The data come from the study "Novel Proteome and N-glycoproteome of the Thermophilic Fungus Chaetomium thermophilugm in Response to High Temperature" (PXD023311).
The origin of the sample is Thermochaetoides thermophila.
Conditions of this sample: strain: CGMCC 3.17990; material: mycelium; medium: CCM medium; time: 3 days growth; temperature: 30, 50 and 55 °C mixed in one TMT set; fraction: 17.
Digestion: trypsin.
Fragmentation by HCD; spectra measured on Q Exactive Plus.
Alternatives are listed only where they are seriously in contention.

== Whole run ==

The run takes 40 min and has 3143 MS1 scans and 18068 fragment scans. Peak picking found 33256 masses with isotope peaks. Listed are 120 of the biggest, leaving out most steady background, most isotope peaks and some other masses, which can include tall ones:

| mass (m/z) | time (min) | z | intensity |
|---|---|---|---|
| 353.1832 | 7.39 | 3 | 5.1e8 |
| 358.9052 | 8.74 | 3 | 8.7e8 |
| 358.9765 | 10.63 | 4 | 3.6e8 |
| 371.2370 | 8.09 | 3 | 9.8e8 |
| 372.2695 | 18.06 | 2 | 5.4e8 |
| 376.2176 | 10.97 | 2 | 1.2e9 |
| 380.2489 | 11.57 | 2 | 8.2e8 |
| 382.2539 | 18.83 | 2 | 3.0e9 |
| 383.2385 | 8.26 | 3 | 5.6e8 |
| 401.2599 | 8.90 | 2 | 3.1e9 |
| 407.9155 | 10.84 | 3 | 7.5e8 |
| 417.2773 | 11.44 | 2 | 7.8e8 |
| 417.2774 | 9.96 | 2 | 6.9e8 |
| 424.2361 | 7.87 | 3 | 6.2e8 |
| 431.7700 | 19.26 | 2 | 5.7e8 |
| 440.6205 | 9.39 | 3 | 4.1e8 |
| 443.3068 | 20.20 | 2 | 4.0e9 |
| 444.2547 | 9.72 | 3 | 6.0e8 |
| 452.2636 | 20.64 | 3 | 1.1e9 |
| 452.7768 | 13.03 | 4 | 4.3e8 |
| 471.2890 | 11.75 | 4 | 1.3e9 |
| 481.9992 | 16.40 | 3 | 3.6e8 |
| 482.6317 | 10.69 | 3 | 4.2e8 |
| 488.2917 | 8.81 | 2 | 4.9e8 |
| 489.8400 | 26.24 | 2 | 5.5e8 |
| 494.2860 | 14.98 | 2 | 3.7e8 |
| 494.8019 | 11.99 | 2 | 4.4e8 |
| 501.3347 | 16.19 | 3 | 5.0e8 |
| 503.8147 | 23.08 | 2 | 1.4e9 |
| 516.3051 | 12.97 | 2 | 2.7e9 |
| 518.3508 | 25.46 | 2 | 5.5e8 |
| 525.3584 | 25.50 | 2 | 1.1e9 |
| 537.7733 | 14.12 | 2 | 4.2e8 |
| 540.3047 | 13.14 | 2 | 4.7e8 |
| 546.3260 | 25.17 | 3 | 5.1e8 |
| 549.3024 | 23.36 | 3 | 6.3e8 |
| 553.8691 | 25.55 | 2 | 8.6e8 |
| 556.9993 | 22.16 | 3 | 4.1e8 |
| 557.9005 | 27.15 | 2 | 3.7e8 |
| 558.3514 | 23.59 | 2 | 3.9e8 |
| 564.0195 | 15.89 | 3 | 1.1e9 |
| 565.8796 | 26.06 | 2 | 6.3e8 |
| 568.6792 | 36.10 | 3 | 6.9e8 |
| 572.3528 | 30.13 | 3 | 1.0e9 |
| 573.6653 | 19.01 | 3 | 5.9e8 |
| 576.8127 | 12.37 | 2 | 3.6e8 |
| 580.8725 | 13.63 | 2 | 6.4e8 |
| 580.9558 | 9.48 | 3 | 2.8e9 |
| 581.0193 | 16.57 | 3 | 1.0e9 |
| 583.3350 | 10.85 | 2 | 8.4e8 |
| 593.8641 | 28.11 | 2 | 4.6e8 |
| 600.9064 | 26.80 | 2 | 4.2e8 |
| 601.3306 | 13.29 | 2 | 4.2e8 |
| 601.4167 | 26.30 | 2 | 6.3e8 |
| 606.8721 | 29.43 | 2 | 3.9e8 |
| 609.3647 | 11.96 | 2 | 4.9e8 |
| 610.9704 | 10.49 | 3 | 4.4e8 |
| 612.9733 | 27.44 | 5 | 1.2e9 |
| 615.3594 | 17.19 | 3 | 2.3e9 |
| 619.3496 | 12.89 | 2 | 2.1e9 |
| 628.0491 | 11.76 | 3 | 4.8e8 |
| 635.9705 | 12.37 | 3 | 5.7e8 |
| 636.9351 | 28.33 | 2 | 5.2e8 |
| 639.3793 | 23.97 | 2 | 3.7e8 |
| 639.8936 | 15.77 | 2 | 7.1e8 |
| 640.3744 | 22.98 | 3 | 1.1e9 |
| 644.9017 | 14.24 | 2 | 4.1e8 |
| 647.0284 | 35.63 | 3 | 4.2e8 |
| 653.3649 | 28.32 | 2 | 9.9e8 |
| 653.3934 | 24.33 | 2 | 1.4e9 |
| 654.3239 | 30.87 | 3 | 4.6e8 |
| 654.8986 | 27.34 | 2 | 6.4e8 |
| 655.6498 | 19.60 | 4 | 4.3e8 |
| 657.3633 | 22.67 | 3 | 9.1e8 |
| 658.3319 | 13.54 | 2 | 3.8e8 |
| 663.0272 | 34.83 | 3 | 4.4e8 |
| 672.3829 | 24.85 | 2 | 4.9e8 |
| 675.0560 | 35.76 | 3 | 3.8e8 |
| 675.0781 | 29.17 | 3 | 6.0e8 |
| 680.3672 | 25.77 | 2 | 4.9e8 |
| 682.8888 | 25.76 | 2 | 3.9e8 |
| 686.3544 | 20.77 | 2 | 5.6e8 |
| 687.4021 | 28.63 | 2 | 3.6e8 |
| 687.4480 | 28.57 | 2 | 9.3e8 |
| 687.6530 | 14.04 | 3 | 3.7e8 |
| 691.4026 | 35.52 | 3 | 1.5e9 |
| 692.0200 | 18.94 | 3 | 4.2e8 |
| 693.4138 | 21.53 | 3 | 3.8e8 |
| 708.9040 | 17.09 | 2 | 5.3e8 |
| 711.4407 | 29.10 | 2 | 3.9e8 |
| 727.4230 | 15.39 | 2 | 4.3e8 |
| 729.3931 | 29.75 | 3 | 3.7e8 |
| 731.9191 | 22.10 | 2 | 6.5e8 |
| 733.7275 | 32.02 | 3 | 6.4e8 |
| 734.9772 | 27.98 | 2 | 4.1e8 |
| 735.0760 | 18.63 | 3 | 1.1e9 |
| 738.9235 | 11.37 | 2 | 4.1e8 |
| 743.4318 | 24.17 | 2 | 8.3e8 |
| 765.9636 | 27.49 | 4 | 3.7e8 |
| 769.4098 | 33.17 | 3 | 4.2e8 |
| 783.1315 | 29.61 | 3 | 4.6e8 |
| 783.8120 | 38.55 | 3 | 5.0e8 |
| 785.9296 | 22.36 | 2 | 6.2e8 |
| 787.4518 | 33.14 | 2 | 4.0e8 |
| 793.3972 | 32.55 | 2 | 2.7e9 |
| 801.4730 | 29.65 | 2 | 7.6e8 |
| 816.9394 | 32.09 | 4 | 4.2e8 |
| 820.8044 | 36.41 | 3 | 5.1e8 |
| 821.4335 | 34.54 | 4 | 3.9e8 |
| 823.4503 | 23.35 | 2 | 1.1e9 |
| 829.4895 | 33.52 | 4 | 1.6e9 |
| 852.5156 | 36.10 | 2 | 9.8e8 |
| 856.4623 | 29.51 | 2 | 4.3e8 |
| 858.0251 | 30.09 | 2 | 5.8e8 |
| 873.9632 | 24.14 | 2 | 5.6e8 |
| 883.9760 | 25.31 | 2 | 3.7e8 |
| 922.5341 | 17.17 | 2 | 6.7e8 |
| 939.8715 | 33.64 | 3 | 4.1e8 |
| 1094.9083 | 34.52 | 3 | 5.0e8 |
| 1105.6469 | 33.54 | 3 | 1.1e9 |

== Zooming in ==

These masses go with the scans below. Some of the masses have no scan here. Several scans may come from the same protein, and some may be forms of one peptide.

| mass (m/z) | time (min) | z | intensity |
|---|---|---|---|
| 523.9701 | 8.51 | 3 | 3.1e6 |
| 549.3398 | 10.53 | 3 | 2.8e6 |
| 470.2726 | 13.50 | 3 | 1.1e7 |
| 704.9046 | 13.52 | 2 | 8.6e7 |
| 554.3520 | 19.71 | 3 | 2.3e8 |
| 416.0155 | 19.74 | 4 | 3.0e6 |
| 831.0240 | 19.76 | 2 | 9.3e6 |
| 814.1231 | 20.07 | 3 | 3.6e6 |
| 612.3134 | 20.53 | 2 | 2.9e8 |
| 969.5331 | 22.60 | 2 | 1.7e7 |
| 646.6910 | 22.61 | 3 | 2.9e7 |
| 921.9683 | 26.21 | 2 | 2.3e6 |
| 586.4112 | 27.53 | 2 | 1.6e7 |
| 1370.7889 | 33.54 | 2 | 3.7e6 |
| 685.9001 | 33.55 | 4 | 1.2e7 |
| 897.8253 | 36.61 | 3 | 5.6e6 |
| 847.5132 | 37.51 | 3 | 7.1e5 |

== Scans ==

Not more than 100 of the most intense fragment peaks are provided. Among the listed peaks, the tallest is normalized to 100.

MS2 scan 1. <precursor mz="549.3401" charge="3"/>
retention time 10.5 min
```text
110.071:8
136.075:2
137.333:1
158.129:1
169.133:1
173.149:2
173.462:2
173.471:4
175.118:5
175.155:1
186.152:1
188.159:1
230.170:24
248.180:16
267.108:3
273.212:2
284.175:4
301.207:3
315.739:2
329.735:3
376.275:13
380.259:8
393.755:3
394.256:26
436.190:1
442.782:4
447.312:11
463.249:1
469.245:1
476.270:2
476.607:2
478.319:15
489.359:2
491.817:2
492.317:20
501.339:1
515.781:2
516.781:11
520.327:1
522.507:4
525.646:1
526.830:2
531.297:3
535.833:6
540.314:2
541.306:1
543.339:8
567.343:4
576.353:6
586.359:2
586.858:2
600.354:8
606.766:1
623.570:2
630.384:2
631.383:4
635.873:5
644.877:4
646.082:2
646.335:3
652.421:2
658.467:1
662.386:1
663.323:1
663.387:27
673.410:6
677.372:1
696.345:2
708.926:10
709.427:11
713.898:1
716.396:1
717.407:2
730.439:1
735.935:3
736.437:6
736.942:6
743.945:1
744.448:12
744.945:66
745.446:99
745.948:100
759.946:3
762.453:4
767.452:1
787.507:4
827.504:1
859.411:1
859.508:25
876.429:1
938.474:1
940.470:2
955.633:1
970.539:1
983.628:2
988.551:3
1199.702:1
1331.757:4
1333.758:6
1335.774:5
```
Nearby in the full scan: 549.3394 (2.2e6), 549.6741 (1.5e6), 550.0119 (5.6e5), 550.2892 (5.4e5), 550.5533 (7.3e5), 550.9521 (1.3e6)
Sequences that fit:
  [+229.1629]-AK[+229.1629]EPVSEAK[+229.1629] 0.99
Protein: Uncharacterized protein (CTHT_0052820, G0SDS5, Chaetomium thermophilum)
What each peak is:
ion	m/z
whole tag	230.17
a1	273.21
b1	301.21
b2++	329.74
y1	376.28
b3++	394.26
b4++	442.78
y2	447.31
b5++	492.32
b6-H2O++	526.83
b6++	535.83
prec-H2O+++	543.34
y3	576.35
b7++	600.35
b8++	635.87
b2	658.47
y4	663.39
y8++	673.41
y5-H2O	744.45
y5	762.45
b3	787.51
y6	859.51
a5	955.63
y7-H2O	970.54
b5	983.63
y7	988.55
b7	1199.70

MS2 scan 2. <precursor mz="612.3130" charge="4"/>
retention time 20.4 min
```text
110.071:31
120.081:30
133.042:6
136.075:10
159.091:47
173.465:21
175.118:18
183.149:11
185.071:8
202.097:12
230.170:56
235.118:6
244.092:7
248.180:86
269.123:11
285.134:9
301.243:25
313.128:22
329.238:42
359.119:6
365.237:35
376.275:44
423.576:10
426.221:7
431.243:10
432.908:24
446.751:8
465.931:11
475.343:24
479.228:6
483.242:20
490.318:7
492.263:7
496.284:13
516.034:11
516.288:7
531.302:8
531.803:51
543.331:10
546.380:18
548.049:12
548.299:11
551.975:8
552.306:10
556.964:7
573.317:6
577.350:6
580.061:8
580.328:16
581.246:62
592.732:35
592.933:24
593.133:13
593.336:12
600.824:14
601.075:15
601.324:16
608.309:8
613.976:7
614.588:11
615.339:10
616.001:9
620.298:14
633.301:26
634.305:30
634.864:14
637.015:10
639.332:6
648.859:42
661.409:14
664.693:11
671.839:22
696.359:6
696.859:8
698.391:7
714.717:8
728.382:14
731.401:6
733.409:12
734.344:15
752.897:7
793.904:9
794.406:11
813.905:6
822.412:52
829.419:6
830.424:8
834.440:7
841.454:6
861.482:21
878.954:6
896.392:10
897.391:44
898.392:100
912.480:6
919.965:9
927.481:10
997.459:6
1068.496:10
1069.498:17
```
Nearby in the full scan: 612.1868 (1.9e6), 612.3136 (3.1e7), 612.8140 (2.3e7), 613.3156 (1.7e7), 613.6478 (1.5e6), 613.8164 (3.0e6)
Sequences that fit: no confident match

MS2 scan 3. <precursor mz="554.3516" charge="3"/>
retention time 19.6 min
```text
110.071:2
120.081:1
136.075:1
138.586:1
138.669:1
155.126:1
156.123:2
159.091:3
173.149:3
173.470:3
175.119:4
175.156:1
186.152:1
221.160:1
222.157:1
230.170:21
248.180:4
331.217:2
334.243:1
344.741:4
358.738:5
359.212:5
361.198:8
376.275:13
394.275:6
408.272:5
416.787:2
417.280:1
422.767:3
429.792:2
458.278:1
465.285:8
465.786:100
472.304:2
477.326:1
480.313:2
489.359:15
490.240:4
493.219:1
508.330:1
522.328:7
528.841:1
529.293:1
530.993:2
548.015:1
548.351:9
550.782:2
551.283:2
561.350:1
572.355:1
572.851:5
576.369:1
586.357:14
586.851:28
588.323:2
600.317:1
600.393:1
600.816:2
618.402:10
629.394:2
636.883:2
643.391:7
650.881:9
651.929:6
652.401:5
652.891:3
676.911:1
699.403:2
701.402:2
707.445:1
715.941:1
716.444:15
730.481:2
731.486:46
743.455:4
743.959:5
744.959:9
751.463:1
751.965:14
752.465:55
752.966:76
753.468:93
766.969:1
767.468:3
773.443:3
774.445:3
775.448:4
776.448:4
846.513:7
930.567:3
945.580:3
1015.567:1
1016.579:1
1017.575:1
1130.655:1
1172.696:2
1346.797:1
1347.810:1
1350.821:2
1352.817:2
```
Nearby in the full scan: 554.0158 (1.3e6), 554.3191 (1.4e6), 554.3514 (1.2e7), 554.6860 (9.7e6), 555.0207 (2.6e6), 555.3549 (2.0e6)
Sequences that fit:
  [+229.1629]-EK[+229.1629]VDLELK[+229.1629] 0.99
Protein: ATP synthase subunit d, mitochondrial (CTHT_0014470, G0S1Q8, Chaetomium thermophilum)
What each peak is:
ion	m/z
whole tag	230.17
a1	331.22
b2++	358.74
b1	359.21
y1	376.28
b3++	408.27
b4++	465.79
y2	489.36
b5++	522.33
prec-H2O+++	548.35
b6++	586.85
y3-H2O	600.39
y3	618.40
b7++	643.39
y7++	651.93
y4	731.49
y5	846.51
b4	930.57
y6	945.58
b6	1172.70

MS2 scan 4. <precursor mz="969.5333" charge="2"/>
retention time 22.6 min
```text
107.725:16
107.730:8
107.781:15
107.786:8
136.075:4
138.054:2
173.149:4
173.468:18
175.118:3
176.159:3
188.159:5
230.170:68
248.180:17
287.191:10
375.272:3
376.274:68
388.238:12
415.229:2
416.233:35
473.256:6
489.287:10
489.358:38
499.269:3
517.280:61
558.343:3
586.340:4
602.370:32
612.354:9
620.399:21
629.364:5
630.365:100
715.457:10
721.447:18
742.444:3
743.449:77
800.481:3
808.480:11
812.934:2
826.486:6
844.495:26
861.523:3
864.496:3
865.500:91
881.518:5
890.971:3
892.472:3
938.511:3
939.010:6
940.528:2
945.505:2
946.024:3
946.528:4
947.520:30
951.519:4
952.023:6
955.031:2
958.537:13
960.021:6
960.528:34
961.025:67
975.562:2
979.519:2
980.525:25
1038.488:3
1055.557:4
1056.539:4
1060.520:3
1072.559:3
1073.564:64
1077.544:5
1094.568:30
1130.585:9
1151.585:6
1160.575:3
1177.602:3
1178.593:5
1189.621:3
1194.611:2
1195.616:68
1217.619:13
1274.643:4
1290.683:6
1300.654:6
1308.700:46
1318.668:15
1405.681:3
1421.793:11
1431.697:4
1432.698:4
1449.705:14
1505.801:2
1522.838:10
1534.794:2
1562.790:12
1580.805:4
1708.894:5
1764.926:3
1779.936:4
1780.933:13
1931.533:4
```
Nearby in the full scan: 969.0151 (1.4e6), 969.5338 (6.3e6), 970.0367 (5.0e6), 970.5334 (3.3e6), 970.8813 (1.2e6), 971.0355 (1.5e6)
Sequences that fit:
  [+229.1629]-GETIITNDGSTMLK[+229.1629] 0.99
Protein: T-complex protein 1 subunit delta (CTHT_0054460, G0SBR0, Chaetomium thermophilum)
What each peak is:
ion	m/z
whole tag	230.17
b1	287.19
y1	376.27
a2	388.24
b2	416.23
a3	489.29
y2	489.36
b3-H2O	499.27
b3	517.28
a4	602.37
b4-H2O	612.35
y3	620.40
b4	630.37
a5	715.46
y4	721.45
b5	743.45
y5	808.48
b6-H2O	826.49
b6	844.50
y6	865.50
b7-H2O	940.53
b7	958.54
prec-H2O++	960.53
prec-NH3++	961.03
y7	980.53
b8-H2O	1055.56
b8-NH3	1056.54
b8	1073.56
y8-NH3	1077.54
y8	1094.57
b9	1130.59
y9-H2O	1177.60
y9-NH3	1178.59
a10	1189.62
y9	1195.62
b10	1217.62
y10-H2O	1290.68
b11-H2O	1300.65
y10	1308.70
b11	1318.67
y11	1421.79
b12-H2O	1431.70
b12-H2O isotope	1432.70
b12	1449.71
y12-NH3	1505.80
y12	1522.84
a13	1534.79
b13	1562.79

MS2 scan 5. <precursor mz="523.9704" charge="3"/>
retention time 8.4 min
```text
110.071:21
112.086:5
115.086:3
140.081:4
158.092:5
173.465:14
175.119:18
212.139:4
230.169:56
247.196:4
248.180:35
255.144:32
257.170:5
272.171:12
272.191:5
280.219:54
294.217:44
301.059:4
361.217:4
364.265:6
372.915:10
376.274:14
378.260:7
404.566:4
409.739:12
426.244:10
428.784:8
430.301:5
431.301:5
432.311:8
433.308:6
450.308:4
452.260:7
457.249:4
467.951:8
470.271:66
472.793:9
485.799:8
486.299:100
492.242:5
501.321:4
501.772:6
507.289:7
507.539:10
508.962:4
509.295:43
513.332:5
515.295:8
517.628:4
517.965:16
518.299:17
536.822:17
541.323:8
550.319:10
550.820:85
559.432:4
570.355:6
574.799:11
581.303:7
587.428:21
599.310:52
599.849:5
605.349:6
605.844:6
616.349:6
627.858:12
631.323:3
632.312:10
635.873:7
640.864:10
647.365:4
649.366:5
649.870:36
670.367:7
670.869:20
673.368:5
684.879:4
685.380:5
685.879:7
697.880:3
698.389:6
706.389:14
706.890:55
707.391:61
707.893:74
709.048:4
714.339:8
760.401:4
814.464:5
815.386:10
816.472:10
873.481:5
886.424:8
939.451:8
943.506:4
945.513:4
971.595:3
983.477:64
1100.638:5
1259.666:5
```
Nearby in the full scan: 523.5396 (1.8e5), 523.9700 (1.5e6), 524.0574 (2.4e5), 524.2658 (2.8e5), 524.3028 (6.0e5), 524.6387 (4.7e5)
Sequences that fit:
  [+229.1629]-K[+229.1629]PATDEPTPR 0.99
Protein: non-specific serine/threonine protein kinase (CTHT_0012770, G0S192, Chaetomium thermophilum)
What each peak is:
ion	m/z
imm. R-NH3	112.09
y1-NH3	158.09
y1	175.12
whole tag	230.17
y2-NH3	255.14
y2	272.17
b1++	294.22
b3++	378.26
b4++	428.78
y4-H2O	452.26
y4	470.27
b5++	486.30
y9++	492.24
prec-H2O+++	517.97
prec-NH3+++	518.30
b6++	550.82
a1	559.43
y5-H2O	581.30
b1	587.43
y5	599.31
b8-H2O++	640.86
b8++	649.87
y6	714.34
y7	815.39
y8	886.42
b5	971.60
y9	983.48
b6	1100.64

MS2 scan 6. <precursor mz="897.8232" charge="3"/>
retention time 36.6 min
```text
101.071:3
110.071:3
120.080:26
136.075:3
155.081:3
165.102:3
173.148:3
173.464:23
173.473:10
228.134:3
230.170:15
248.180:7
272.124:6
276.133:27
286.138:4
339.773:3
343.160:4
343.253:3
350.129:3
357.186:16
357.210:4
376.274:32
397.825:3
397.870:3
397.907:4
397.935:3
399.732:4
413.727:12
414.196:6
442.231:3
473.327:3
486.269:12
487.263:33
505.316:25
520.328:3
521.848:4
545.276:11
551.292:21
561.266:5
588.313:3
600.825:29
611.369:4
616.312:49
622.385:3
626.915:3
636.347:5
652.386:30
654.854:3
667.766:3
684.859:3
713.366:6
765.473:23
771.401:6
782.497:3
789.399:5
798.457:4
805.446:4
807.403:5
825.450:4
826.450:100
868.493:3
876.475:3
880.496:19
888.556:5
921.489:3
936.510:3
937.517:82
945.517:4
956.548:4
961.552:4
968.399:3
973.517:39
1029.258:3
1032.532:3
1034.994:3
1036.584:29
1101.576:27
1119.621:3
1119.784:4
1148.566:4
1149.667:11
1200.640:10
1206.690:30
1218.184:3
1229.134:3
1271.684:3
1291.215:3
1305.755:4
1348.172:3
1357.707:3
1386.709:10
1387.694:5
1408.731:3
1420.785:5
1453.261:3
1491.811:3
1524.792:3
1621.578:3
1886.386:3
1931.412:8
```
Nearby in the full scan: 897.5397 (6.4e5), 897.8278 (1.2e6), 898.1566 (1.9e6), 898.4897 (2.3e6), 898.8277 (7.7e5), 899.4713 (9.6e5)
Sequences that fit:
  [+229.1629]-DAEAPIFQVADVGLVGDLFEK[+229.1629] 0.99
Protein: Probable electron transfer flavoprotein subunit alpha (CTHT_0034170, G0S648, Chaetomium thermophilum)
What each peak is:
ion	m/z
imm. Q	101.07
imm. F	120.08
int(QV)	228.13
whole tag	230.17
int(AEA)	272.12
int(FQ)	276.13
int(VAD)	286.14
int(ADVG)	343.16
y1	376.27
int(QVAD)	414.20
int(PIFQ)	486.27
y2	505.32
b3	545.28
a4	588.31
b4	616.31
y3	652.39
b5	713.37
y4	765.47
a6	798.46
b6	826.45
y5	880.50
y6	937.52
a7	945.52
b7	973.52
y7	1036.58
b8	1101.58
y8	1149.67
b9	1200.64
y9	1206.69
b10	1271.68
y10	1305.76
b11	1386.71
y11	1420.79
y12	1491.81
b13-H2O	1524.79

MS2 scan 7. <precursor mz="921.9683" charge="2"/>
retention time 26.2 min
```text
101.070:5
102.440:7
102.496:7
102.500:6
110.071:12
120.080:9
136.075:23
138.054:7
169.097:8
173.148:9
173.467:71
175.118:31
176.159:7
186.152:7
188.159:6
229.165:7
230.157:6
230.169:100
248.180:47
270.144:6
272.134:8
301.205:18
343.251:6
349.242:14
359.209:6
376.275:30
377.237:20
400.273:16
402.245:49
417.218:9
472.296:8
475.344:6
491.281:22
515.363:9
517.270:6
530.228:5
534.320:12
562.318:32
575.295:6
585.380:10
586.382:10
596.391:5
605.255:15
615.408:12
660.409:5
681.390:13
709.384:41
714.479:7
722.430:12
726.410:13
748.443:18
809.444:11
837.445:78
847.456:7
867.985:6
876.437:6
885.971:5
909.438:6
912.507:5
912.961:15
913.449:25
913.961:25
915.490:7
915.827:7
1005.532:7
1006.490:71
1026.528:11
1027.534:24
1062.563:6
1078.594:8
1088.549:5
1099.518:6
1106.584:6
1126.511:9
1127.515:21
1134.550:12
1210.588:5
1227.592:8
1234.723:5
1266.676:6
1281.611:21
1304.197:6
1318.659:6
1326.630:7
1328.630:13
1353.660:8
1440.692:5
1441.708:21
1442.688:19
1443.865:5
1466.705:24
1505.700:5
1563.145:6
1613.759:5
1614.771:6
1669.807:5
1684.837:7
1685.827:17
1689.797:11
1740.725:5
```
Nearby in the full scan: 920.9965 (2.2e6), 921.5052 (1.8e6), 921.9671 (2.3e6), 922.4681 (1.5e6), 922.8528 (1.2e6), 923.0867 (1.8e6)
Sequences that fit:
  [+229.1629]-FNAFQPATYD[+57.0215]LNR 0.60
Protein: ATP synthase subunit d, mitochondrial (CTHT_0014470, G0S1Q8, Chaetomium thermophilum), if the peptide is right
What each peak is:
ion	m/z
imm. Q	101.07
imm. F	120.08
imm. Y	136.08
y1	175.12
whole tag	230.17
int(PAT)	270.14
y2-NH3	272.13
a1	349.24
b1	377.24
y3	402.25
b2	491.28
a3	534.32
b3	562.32
int(PATYD[+57.0215])	605.26
a4	681.39
b4	709.38
a5	809.44
b5	837.45
y7	909.44
prec-H2O++	912.96
prec-NH3++	913.45
b7	1005.53
y8	1006.49
b8	1106.58
y9	1134.55
y10	1281.61
y12	1466.71

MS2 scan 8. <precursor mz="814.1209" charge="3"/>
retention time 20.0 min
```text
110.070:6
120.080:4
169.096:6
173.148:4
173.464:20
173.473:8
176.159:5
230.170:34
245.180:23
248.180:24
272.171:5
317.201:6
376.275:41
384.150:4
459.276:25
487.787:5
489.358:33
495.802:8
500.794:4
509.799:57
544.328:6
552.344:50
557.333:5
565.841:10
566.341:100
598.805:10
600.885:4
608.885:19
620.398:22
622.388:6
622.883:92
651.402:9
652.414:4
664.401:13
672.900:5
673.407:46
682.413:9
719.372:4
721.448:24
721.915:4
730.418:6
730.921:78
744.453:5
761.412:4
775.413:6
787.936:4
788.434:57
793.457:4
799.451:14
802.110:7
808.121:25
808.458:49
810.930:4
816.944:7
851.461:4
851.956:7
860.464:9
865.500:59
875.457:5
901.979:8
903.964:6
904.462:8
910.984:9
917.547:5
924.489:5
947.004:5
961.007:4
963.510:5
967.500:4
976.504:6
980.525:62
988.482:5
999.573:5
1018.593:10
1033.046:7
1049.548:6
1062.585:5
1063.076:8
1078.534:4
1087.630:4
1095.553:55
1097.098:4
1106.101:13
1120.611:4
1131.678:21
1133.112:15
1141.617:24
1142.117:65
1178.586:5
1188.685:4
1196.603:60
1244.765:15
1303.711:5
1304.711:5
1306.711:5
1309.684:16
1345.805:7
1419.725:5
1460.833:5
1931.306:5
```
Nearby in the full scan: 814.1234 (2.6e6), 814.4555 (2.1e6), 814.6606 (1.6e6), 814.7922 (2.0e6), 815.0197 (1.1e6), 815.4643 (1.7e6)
Relative to scan 4, this peptide measures about 502.29 Da heavier. The peaks in common include scan 4's y1, y2, y3, y4, y6 and y7. Moved by the same mass: scan 4's b7 to 1460.83 (b10 here).
Sequences that fit:
  [+229.1629]-SGK[+229.1629]GETIITN[+0.9840]DGSTMLK[+229.1629] 0.99
Protein: T-complex protein 1 subunit delta (CTHT_0054460, G0SBR0, Chaetomium thermophilum)
What each peak is:
ion	m/z
whole tag	230.17
y2++	245.18
b1	317.20
y1	376.28
b5++	459.28
y2	489.36
b6-H2O++	500.79
b6++	509.80
int(K[+229.1629]GE)	544.33
b7-H2O++	557.33
b7++	566.34
y9++	598.81
y3	620.40
b8++	622.88
b9-H2O++	664.40
b9++	673.41
y4	721.45
b10-H2O++	721.92
b10++	730.92
b11++	788.43
prec-H2O+++	808.12
prec-H2O+++ isotope	808.46
b12++	816.94
b13-H2O++	851.46
b13-H2O++ isotope	851.96
b13++	860.46
y6	865.50
b14-H2O++	901.98
b14++	910.98
b5	917.55
b15-H2O++	967.50
b15++	976.50
y7	980.53
b6	1018.59
b16++	1033.05
y16++	1062.59
y8-NH3	1078.53
y8	1095.55
b7	1131.68
y9-H2O	1178.59
y9	1196.60
b8	1244.77
y10	1309.68
b9	1345.81
b10	1460.83

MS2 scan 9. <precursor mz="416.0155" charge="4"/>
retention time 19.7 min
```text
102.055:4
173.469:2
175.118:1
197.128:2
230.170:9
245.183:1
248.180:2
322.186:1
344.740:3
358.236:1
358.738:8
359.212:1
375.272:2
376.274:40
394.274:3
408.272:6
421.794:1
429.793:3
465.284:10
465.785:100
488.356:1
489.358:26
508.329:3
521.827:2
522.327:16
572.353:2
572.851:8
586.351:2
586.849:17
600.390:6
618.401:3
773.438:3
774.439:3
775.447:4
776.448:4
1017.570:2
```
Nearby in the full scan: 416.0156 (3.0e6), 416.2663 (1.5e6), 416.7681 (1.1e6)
Same neutral mass as scan 3, at another charge and at about the same time. Recurring here: scan 3's b2++, b3++, b4++, b5++, b6++, y1, y2 and y3.
Sequences that fit:
  [+229.1629]-EK[+229.1629]VDLELK[+229.1629] 0.99
Protein: ATP synthase subunit d, mitochondrial (CTHT_0014470, G0S1Q8, Chaetomium thermophilum)
What each peak is:
ion	m/z
imm. E	102.06
whole tag	230.17
y2++	245.18
b2++	358.74
b1	359.21
y1	376.27
b3++	408.27
b4++	465.79
y2	489.36
b5++	522.33
b6++	586.85
y3-H2O	600.39
y3	618.40

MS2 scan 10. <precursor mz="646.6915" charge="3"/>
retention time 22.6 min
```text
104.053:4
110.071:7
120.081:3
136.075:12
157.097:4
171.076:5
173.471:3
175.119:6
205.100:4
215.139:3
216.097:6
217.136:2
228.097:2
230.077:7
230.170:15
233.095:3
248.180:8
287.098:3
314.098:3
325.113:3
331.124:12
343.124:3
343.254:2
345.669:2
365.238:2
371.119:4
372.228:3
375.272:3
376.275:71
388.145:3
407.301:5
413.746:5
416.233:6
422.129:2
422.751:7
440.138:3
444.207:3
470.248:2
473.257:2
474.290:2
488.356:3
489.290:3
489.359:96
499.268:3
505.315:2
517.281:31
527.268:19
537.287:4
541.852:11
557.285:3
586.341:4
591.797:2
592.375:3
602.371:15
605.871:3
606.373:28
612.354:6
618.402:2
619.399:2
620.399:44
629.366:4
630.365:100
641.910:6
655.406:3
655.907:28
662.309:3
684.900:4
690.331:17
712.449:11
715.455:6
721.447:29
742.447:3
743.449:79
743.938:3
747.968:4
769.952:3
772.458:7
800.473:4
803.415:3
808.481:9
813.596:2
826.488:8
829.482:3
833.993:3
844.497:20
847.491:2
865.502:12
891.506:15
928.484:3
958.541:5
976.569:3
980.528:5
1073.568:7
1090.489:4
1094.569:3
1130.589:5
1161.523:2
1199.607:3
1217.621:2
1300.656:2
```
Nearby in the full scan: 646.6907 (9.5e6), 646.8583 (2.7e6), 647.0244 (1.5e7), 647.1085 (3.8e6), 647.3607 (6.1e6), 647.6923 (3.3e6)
The same neutral mass as scan 4, in a different charge state and at about the same time. The peaks in common include that scan's y1, y2, y3, y4, y5, y6, y7 and y8.
Sequences that fit:
  [+229.1629]-GETIITNDGSTMLK[+229.1629] 0.99
Protein: T-complex protein 1 subunit delta (CTHT_0054460, G0SBR0, Chaetomium thermophilum)
What each peak is:
ion	m/z
imm. M	104.05
int(TM-CO)	205.10
int(TI)	215.14
int(TN)	216.10
int(ND)	230.08
whole tag	230.17
int(TM)	233.10
int(NDG)	287.10
int(TND)	331.12
y1	376.28
int(TNDG)	388.15
b2	416.23
int(ITND)	444.21
a3	489.29
y2	489.36
b3-H2O	499.27
b3	517.28
a4	602.37
b4-H2O	612.35
y3	620.40
b4	630.37
a5	715.46
y4	721.45
b5	743.45
y5	808.48
b6-H2O	826.49
b6	844.50
y6-H2O	847.49
y6	865.50
b7	958.54
y7	980.53
b8	1073.57
y8	1094.57
b9	1130.59
b10-H2O	1199.61
b10	1217.62
b11-H2O	1300.66

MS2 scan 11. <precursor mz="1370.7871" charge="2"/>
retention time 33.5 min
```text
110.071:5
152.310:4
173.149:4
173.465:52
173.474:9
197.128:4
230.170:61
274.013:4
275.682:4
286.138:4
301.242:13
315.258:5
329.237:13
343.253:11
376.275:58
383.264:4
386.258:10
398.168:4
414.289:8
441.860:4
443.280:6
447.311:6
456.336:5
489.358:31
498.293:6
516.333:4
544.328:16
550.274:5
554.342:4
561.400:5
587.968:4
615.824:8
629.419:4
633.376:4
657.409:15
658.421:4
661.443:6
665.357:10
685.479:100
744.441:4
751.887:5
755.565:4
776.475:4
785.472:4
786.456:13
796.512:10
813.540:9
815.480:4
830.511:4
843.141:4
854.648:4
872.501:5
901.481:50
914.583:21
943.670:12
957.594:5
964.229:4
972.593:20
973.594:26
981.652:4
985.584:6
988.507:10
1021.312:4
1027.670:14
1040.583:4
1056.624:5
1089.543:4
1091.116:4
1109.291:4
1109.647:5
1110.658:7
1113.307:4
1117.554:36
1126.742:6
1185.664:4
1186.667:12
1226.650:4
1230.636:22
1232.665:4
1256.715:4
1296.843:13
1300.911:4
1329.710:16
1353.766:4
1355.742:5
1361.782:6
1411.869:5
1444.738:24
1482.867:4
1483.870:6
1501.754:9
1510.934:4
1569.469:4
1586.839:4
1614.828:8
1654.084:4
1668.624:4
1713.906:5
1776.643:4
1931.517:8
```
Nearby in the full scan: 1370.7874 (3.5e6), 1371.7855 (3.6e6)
Sequences that fit:
  [+229.1629]-VGGTIEDSELVDGLVLTQPVIK[+229.1629] 0.99
Protein: T-complex protein 1 subunit delta (CTHT_0054460, G0SBR0, Chaetomium thermophilum)
What each peak is:
ion	m/z
int(PV)	197.13
whole tag	230.17
int(DGL)	286.14
a1	301.24
b1	329.24
y1	376.28
int(GLVL)	383.26
b2	386.26
b3	443.28
y2	489.36
a4	516.33
b4	544.33
a5	629.42
b5	657.41
y4	685.48
b6	786.46
y5-NH3	796.51
y5	813.54
b7	901.48
y6	914.58
b8	988.51
y7	1027.67
b9	1117.55
y8	1126.74
b10	1230.64
y10	1296.84
b11	1329.71
prec-H2O++	1361.78
y11	1411.87
b12	1444.74
b13	1501.75
y12	1510.93
a14	1586.84
b14	1614.83
b15	1713.91

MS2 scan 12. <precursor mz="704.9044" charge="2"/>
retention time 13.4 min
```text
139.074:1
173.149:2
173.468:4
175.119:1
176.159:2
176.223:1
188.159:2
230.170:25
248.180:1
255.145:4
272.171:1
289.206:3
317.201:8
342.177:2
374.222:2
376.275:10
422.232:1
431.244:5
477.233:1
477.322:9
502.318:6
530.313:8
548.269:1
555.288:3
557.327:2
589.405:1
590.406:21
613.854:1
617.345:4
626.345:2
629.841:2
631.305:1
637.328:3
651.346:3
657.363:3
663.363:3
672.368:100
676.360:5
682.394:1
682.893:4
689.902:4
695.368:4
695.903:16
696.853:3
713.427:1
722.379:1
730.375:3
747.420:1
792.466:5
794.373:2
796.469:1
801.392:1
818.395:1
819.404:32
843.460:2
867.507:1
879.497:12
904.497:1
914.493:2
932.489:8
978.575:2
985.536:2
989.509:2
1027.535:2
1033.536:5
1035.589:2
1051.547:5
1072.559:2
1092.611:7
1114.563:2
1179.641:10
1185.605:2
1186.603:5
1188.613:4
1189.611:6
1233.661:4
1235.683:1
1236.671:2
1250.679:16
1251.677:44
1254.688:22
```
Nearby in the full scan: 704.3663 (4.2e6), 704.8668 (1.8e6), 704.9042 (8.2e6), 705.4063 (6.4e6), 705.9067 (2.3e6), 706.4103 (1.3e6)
Sequences that fit:
  [+229.1629]-SGGVSSDITK[+229.1629] 0.99
Protein: T-complex protein 1 subunit delta (CTHT_0054460, G0SBR0, Chaetomium thermophilum)
What each peak is:
ion	m/z
whole tag	230.17
a1	289.21
b1	317.20
b2	374.22
y1	376.28
b3	431.24
y2	477.32
a4	502.32
b4	530.31
y3	590.41
b5	617.35
prec-H2O++	695.90
y5	792.47
b7-H2O	801.39
b7	819.40
y6	879.50
a8	904.50
b8	932.49
y7	978.58
b9	1033.54
y8	1035.59
y9	1092.61

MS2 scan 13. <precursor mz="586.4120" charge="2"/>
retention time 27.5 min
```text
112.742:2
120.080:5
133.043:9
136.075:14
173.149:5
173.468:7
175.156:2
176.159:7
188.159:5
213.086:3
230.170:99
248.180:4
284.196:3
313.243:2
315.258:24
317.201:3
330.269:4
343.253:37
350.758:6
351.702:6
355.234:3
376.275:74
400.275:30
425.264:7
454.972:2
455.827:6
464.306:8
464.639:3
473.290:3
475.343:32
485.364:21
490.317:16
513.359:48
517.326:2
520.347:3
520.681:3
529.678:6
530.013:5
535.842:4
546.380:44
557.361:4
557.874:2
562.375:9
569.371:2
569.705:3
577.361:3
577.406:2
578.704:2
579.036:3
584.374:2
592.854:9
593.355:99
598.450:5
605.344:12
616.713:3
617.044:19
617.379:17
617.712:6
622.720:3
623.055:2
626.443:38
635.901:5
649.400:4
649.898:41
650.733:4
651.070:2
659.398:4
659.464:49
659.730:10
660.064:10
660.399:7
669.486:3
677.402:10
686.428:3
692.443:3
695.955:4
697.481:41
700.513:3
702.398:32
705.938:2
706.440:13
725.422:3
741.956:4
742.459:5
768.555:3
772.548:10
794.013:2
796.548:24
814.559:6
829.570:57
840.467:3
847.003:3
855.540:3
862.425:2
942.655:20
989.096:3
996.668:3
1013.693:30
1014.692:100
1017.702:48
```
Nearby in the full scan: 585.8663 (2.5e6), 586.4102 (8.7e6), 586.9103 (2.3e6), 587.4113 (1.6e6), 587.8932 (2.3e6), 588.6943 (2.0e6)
Sequences that fit:
  [+229.1629]-LGILAVK[+229.1629] 0.98
Protein: T-complex protein 1 subunit delta (CTHT_0054460, G0SBR0, Chaetomium thermophilum)
What each peak is:
ion	m/z
whole tag	230.17
int(GIL)	284.20
a1	315.26
b1	343.25
int(GILA)	355.23
y1	376.28
b2	400.28
y2	475.34
a3	485.36
b3	513.36
y3	546.38
prec-H2O++	577.41
a4	598.45
b4	626.44
y4	659.46
a5	669.49
b5	697.48
a6	768.56
y5	772.55
b6	796.55
y6	829.57

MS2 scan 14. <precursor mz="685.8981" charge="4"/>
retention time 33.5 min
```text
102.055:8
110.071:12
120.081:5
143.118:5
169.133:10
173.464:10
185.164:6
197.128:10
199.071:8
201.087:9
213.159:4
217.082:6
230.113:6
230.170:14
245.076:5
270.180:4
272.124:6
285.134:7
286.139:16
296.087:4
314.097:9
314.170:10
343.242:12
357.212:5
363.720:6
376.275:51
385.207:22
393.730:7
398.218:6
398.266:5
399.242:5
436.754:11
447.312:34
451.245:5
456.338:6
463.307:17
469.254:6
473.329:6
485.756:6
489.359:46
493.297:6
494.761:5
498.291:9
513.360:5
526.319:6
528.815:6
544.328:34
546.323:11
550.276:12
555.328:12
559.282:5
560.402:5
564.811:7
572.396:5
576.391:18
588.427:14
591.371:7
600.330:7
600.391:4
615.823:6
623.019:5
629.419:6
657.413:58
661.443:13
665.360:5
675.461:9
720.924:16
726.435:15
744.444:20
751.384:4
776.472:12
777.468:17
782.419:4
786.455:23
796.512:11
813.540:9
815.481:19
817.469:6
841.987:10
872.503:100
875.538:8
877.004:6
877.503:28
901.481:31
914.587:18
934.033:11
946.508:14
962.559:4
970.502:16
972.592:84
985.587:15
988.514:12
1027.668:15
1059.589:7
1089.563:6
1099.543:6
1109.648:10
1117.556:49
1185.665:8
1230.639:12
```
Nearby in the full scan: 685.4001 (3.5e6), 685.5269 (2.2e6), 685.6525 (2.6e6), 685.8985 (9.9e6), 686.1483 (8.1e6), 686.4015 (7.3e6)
Same neutral mass as scan 11, in a different charge state and at about the same time. Recurring here: scan 11's b8, b9, b10, y1, y2, y5, y6 and y7.
Sequences that fit:
  [+229.1629]-VGGTIEDSELVDGLVLTQPVIK[+229.1629] 0.99
Protein: T-complex protein 1 subunit delta (CTHT_0054460, G0SBR0, Chaetomium thermophilum)
What each peak is:
ion	m/z
imm. E	102.06
whole tag	230.17
int(GLV)	270.18
int(VDG)	272.12
int(DGL)	286.14
y4++	343.24
y1	376.28
int(LVDG)	385.21
y2	489.36
b4-H2O	526.32
b4	544.33
y3	588.43
a5	629.42
b5	657.41
b6	786.46
y5-NH3	796.51
y5	813.54
b7	901.48
y6	914.59
b8-H2O	970.50
b8	988.51
y7	1027.67
a9	1089.56
b9-H2O	1099.54
b9	1117.56
b10	1230.64

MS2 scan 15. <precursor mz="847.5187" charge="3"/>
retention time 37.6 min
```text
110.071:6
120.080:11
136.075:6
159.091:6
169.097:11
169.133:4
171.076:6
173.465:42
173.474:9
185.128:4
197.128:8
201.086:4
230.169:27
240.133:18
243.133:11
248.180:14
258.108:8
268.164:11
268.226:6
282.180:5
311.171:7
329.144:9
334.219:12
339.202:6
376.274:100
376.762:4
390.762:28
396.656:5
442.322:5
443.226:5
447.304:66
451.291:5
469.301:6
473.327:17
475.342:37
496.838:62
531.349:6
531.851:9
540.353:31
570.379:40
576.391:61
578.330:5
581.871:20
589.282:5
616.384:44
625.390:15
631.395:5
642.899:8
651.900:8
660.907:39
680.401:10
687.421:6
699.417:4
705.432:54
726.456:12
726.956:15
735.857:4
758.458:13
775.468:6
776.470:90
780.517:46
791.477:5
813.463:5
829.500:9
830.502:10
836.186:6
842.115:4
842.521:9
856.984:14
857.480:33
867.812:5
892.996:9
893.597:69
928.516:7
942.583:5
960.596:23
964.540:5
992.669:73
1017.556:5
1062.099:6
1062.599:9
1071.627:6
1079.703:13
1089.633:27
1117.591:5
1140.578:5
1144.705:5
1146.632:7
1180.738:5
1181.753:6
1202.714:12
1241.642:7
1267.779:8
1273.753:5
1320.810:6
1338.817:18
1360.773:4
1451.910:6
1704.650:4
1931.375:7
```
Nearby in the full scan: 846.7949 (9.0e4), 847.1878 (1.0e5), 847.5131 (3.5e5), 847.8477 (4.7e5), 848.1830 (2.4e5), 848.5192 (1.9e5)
Sequences that fit:
  [+229.1629]-VLQPLLVSTSAIELAAETVK[+229.1629] 0.90
Protein: T-complex protein 1 subunit delta (CTHT_0054460, G0SBR0, Chaetomium thermophilum)
What each peak is:
ion	m/z
int(AI)	185.13
int(AE)	201.09
whole tag	230.17
int(IE)	243.13
int(LQP)	339.20
y1	376.27
b2	442.32
y2	475.34
b3	570.38
y3	576.39
y4-H2O	687.42
y4	705.43
y5-H2O	758.46
y5	776.47
b5	780.52
y6-H2O	829.50
b6	893.60
y7-H2O	942.58
y7	960.60
b7	992.67
y8-H2O	1071.63
b8	1079.70
y8	1089.63
b9	1180.74
y9	1202.71
b10	1267.78
y10	1273.75
b11-H2O	1320.81
b11	1338.82
b12	1451.91

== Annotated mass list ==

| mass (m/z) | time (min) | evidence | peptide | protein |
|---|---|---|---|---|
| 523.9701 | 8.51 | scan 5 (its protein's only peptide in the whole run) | [+229.1629]-K[+229.1629]PATDEPTPR | non-specific serine/threonine protein kinase (G0S192) (rests on one peptide) |
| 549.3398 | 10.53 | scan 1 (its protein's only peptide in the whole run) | [+229.1629]-AK[+229.1629]EPVSEAK[+229.1629] | Uncharacterized protein (G0SDS5) (rests on one peptide) |
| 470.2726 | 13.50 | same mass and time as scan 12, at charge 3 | [+229.1629]-SGGVSSDITK[+229.1629] | T-complex protein 1 subunit delta (G0SBR0) |
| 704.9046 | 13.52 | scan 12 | [+229.1629]-SGGVSSDITK[+229.1629] | T-complex protein 1 subunit delta (G0SBR0) |
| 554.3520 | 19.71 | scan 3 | [+229.1629]-EK[+229.1629]VDLELK[+229.1629] | ATP synthase subunit d, mitochondrial (G0S1Q8) |
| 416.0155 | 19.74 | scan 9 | [+229.1629]-EK[+229.1629]VDLELK[+229.1629] | ATP synthase subunit d, mitochondrial (G0S1Q8) |
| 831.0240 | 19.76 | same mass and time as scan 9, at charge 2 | [+229.1629]-EK[+229.1629]VDLELK[+229.1629] | ATP synthase subunit d, mitochondrial (G0S1Q8) |
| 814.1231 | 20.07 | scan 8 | [+229.1629]-SGK[+229.1629]GETIITN[+0.9840]DGSTMLK[+229.1629] | T-complex protein 1 subunit delta (G0SBR0) |
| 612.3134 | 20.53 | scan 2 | no label | - |
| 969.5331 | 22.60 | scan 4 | [+229.1629]-GETIITNDGSTMLK[+229.1629] | T-complex protein 1 subunit delta (G0SBR0) |
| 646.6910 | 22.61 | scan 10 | [+229.1629]-GETIITNDGSTMLK[+229.1629] | T-complex protein 1 subunit delta (G0SBR0) |
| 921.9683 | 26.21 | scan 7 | [+229.1629]-FNAFQPATYD[+57.0215]LNR (uncertain) | ATP synthase subunit d, mitochondrial (G0S1Q8), if the peptide is right |
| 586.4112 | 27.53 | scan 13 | [+229.1629]-LGILAVK[+229.1629] | T-complex protein 1 subunit delta (G0SBR0) |
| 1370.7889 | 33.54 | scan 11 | [+229.1629]-VGGTIEDSELVDGLVLTQPVIK[+229.1629] | T-complex protein 1 subunit delta (G0SBR0) |
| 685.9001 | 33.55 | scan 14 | [+229.1629]-VGGTIEDSELVDGLVLTQPVIK[+229.1629] | T-complex protein 1 subunit delta (G0SBR0) |
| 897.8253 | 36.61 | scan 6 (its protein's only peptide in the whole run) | [+229.1629]-DAEAPIFQVADVGLVGDLFEK[+229.1629] | Probable electron transfer flavoprotein subunit alpha (G0S648) (rests on one peptide) |
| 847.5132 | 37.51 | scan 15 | [+229.1629]-VLQPLLVSTSAIELAAETVK[+229.1629] | T-complex protein 1 subunit delta (G0SBR0) |

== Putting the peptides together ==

- Scans 4, 8, 10, 11, 12, 13, 14 and 15: 6 peptides of T-complex protein 1 subunit delta (CTHT_0054460, G0SBR0, Chaetomium thermophilum). These scans cover residues 79-95, 230-251, 338-344, 514-523 and 526-545 of its 557 residues.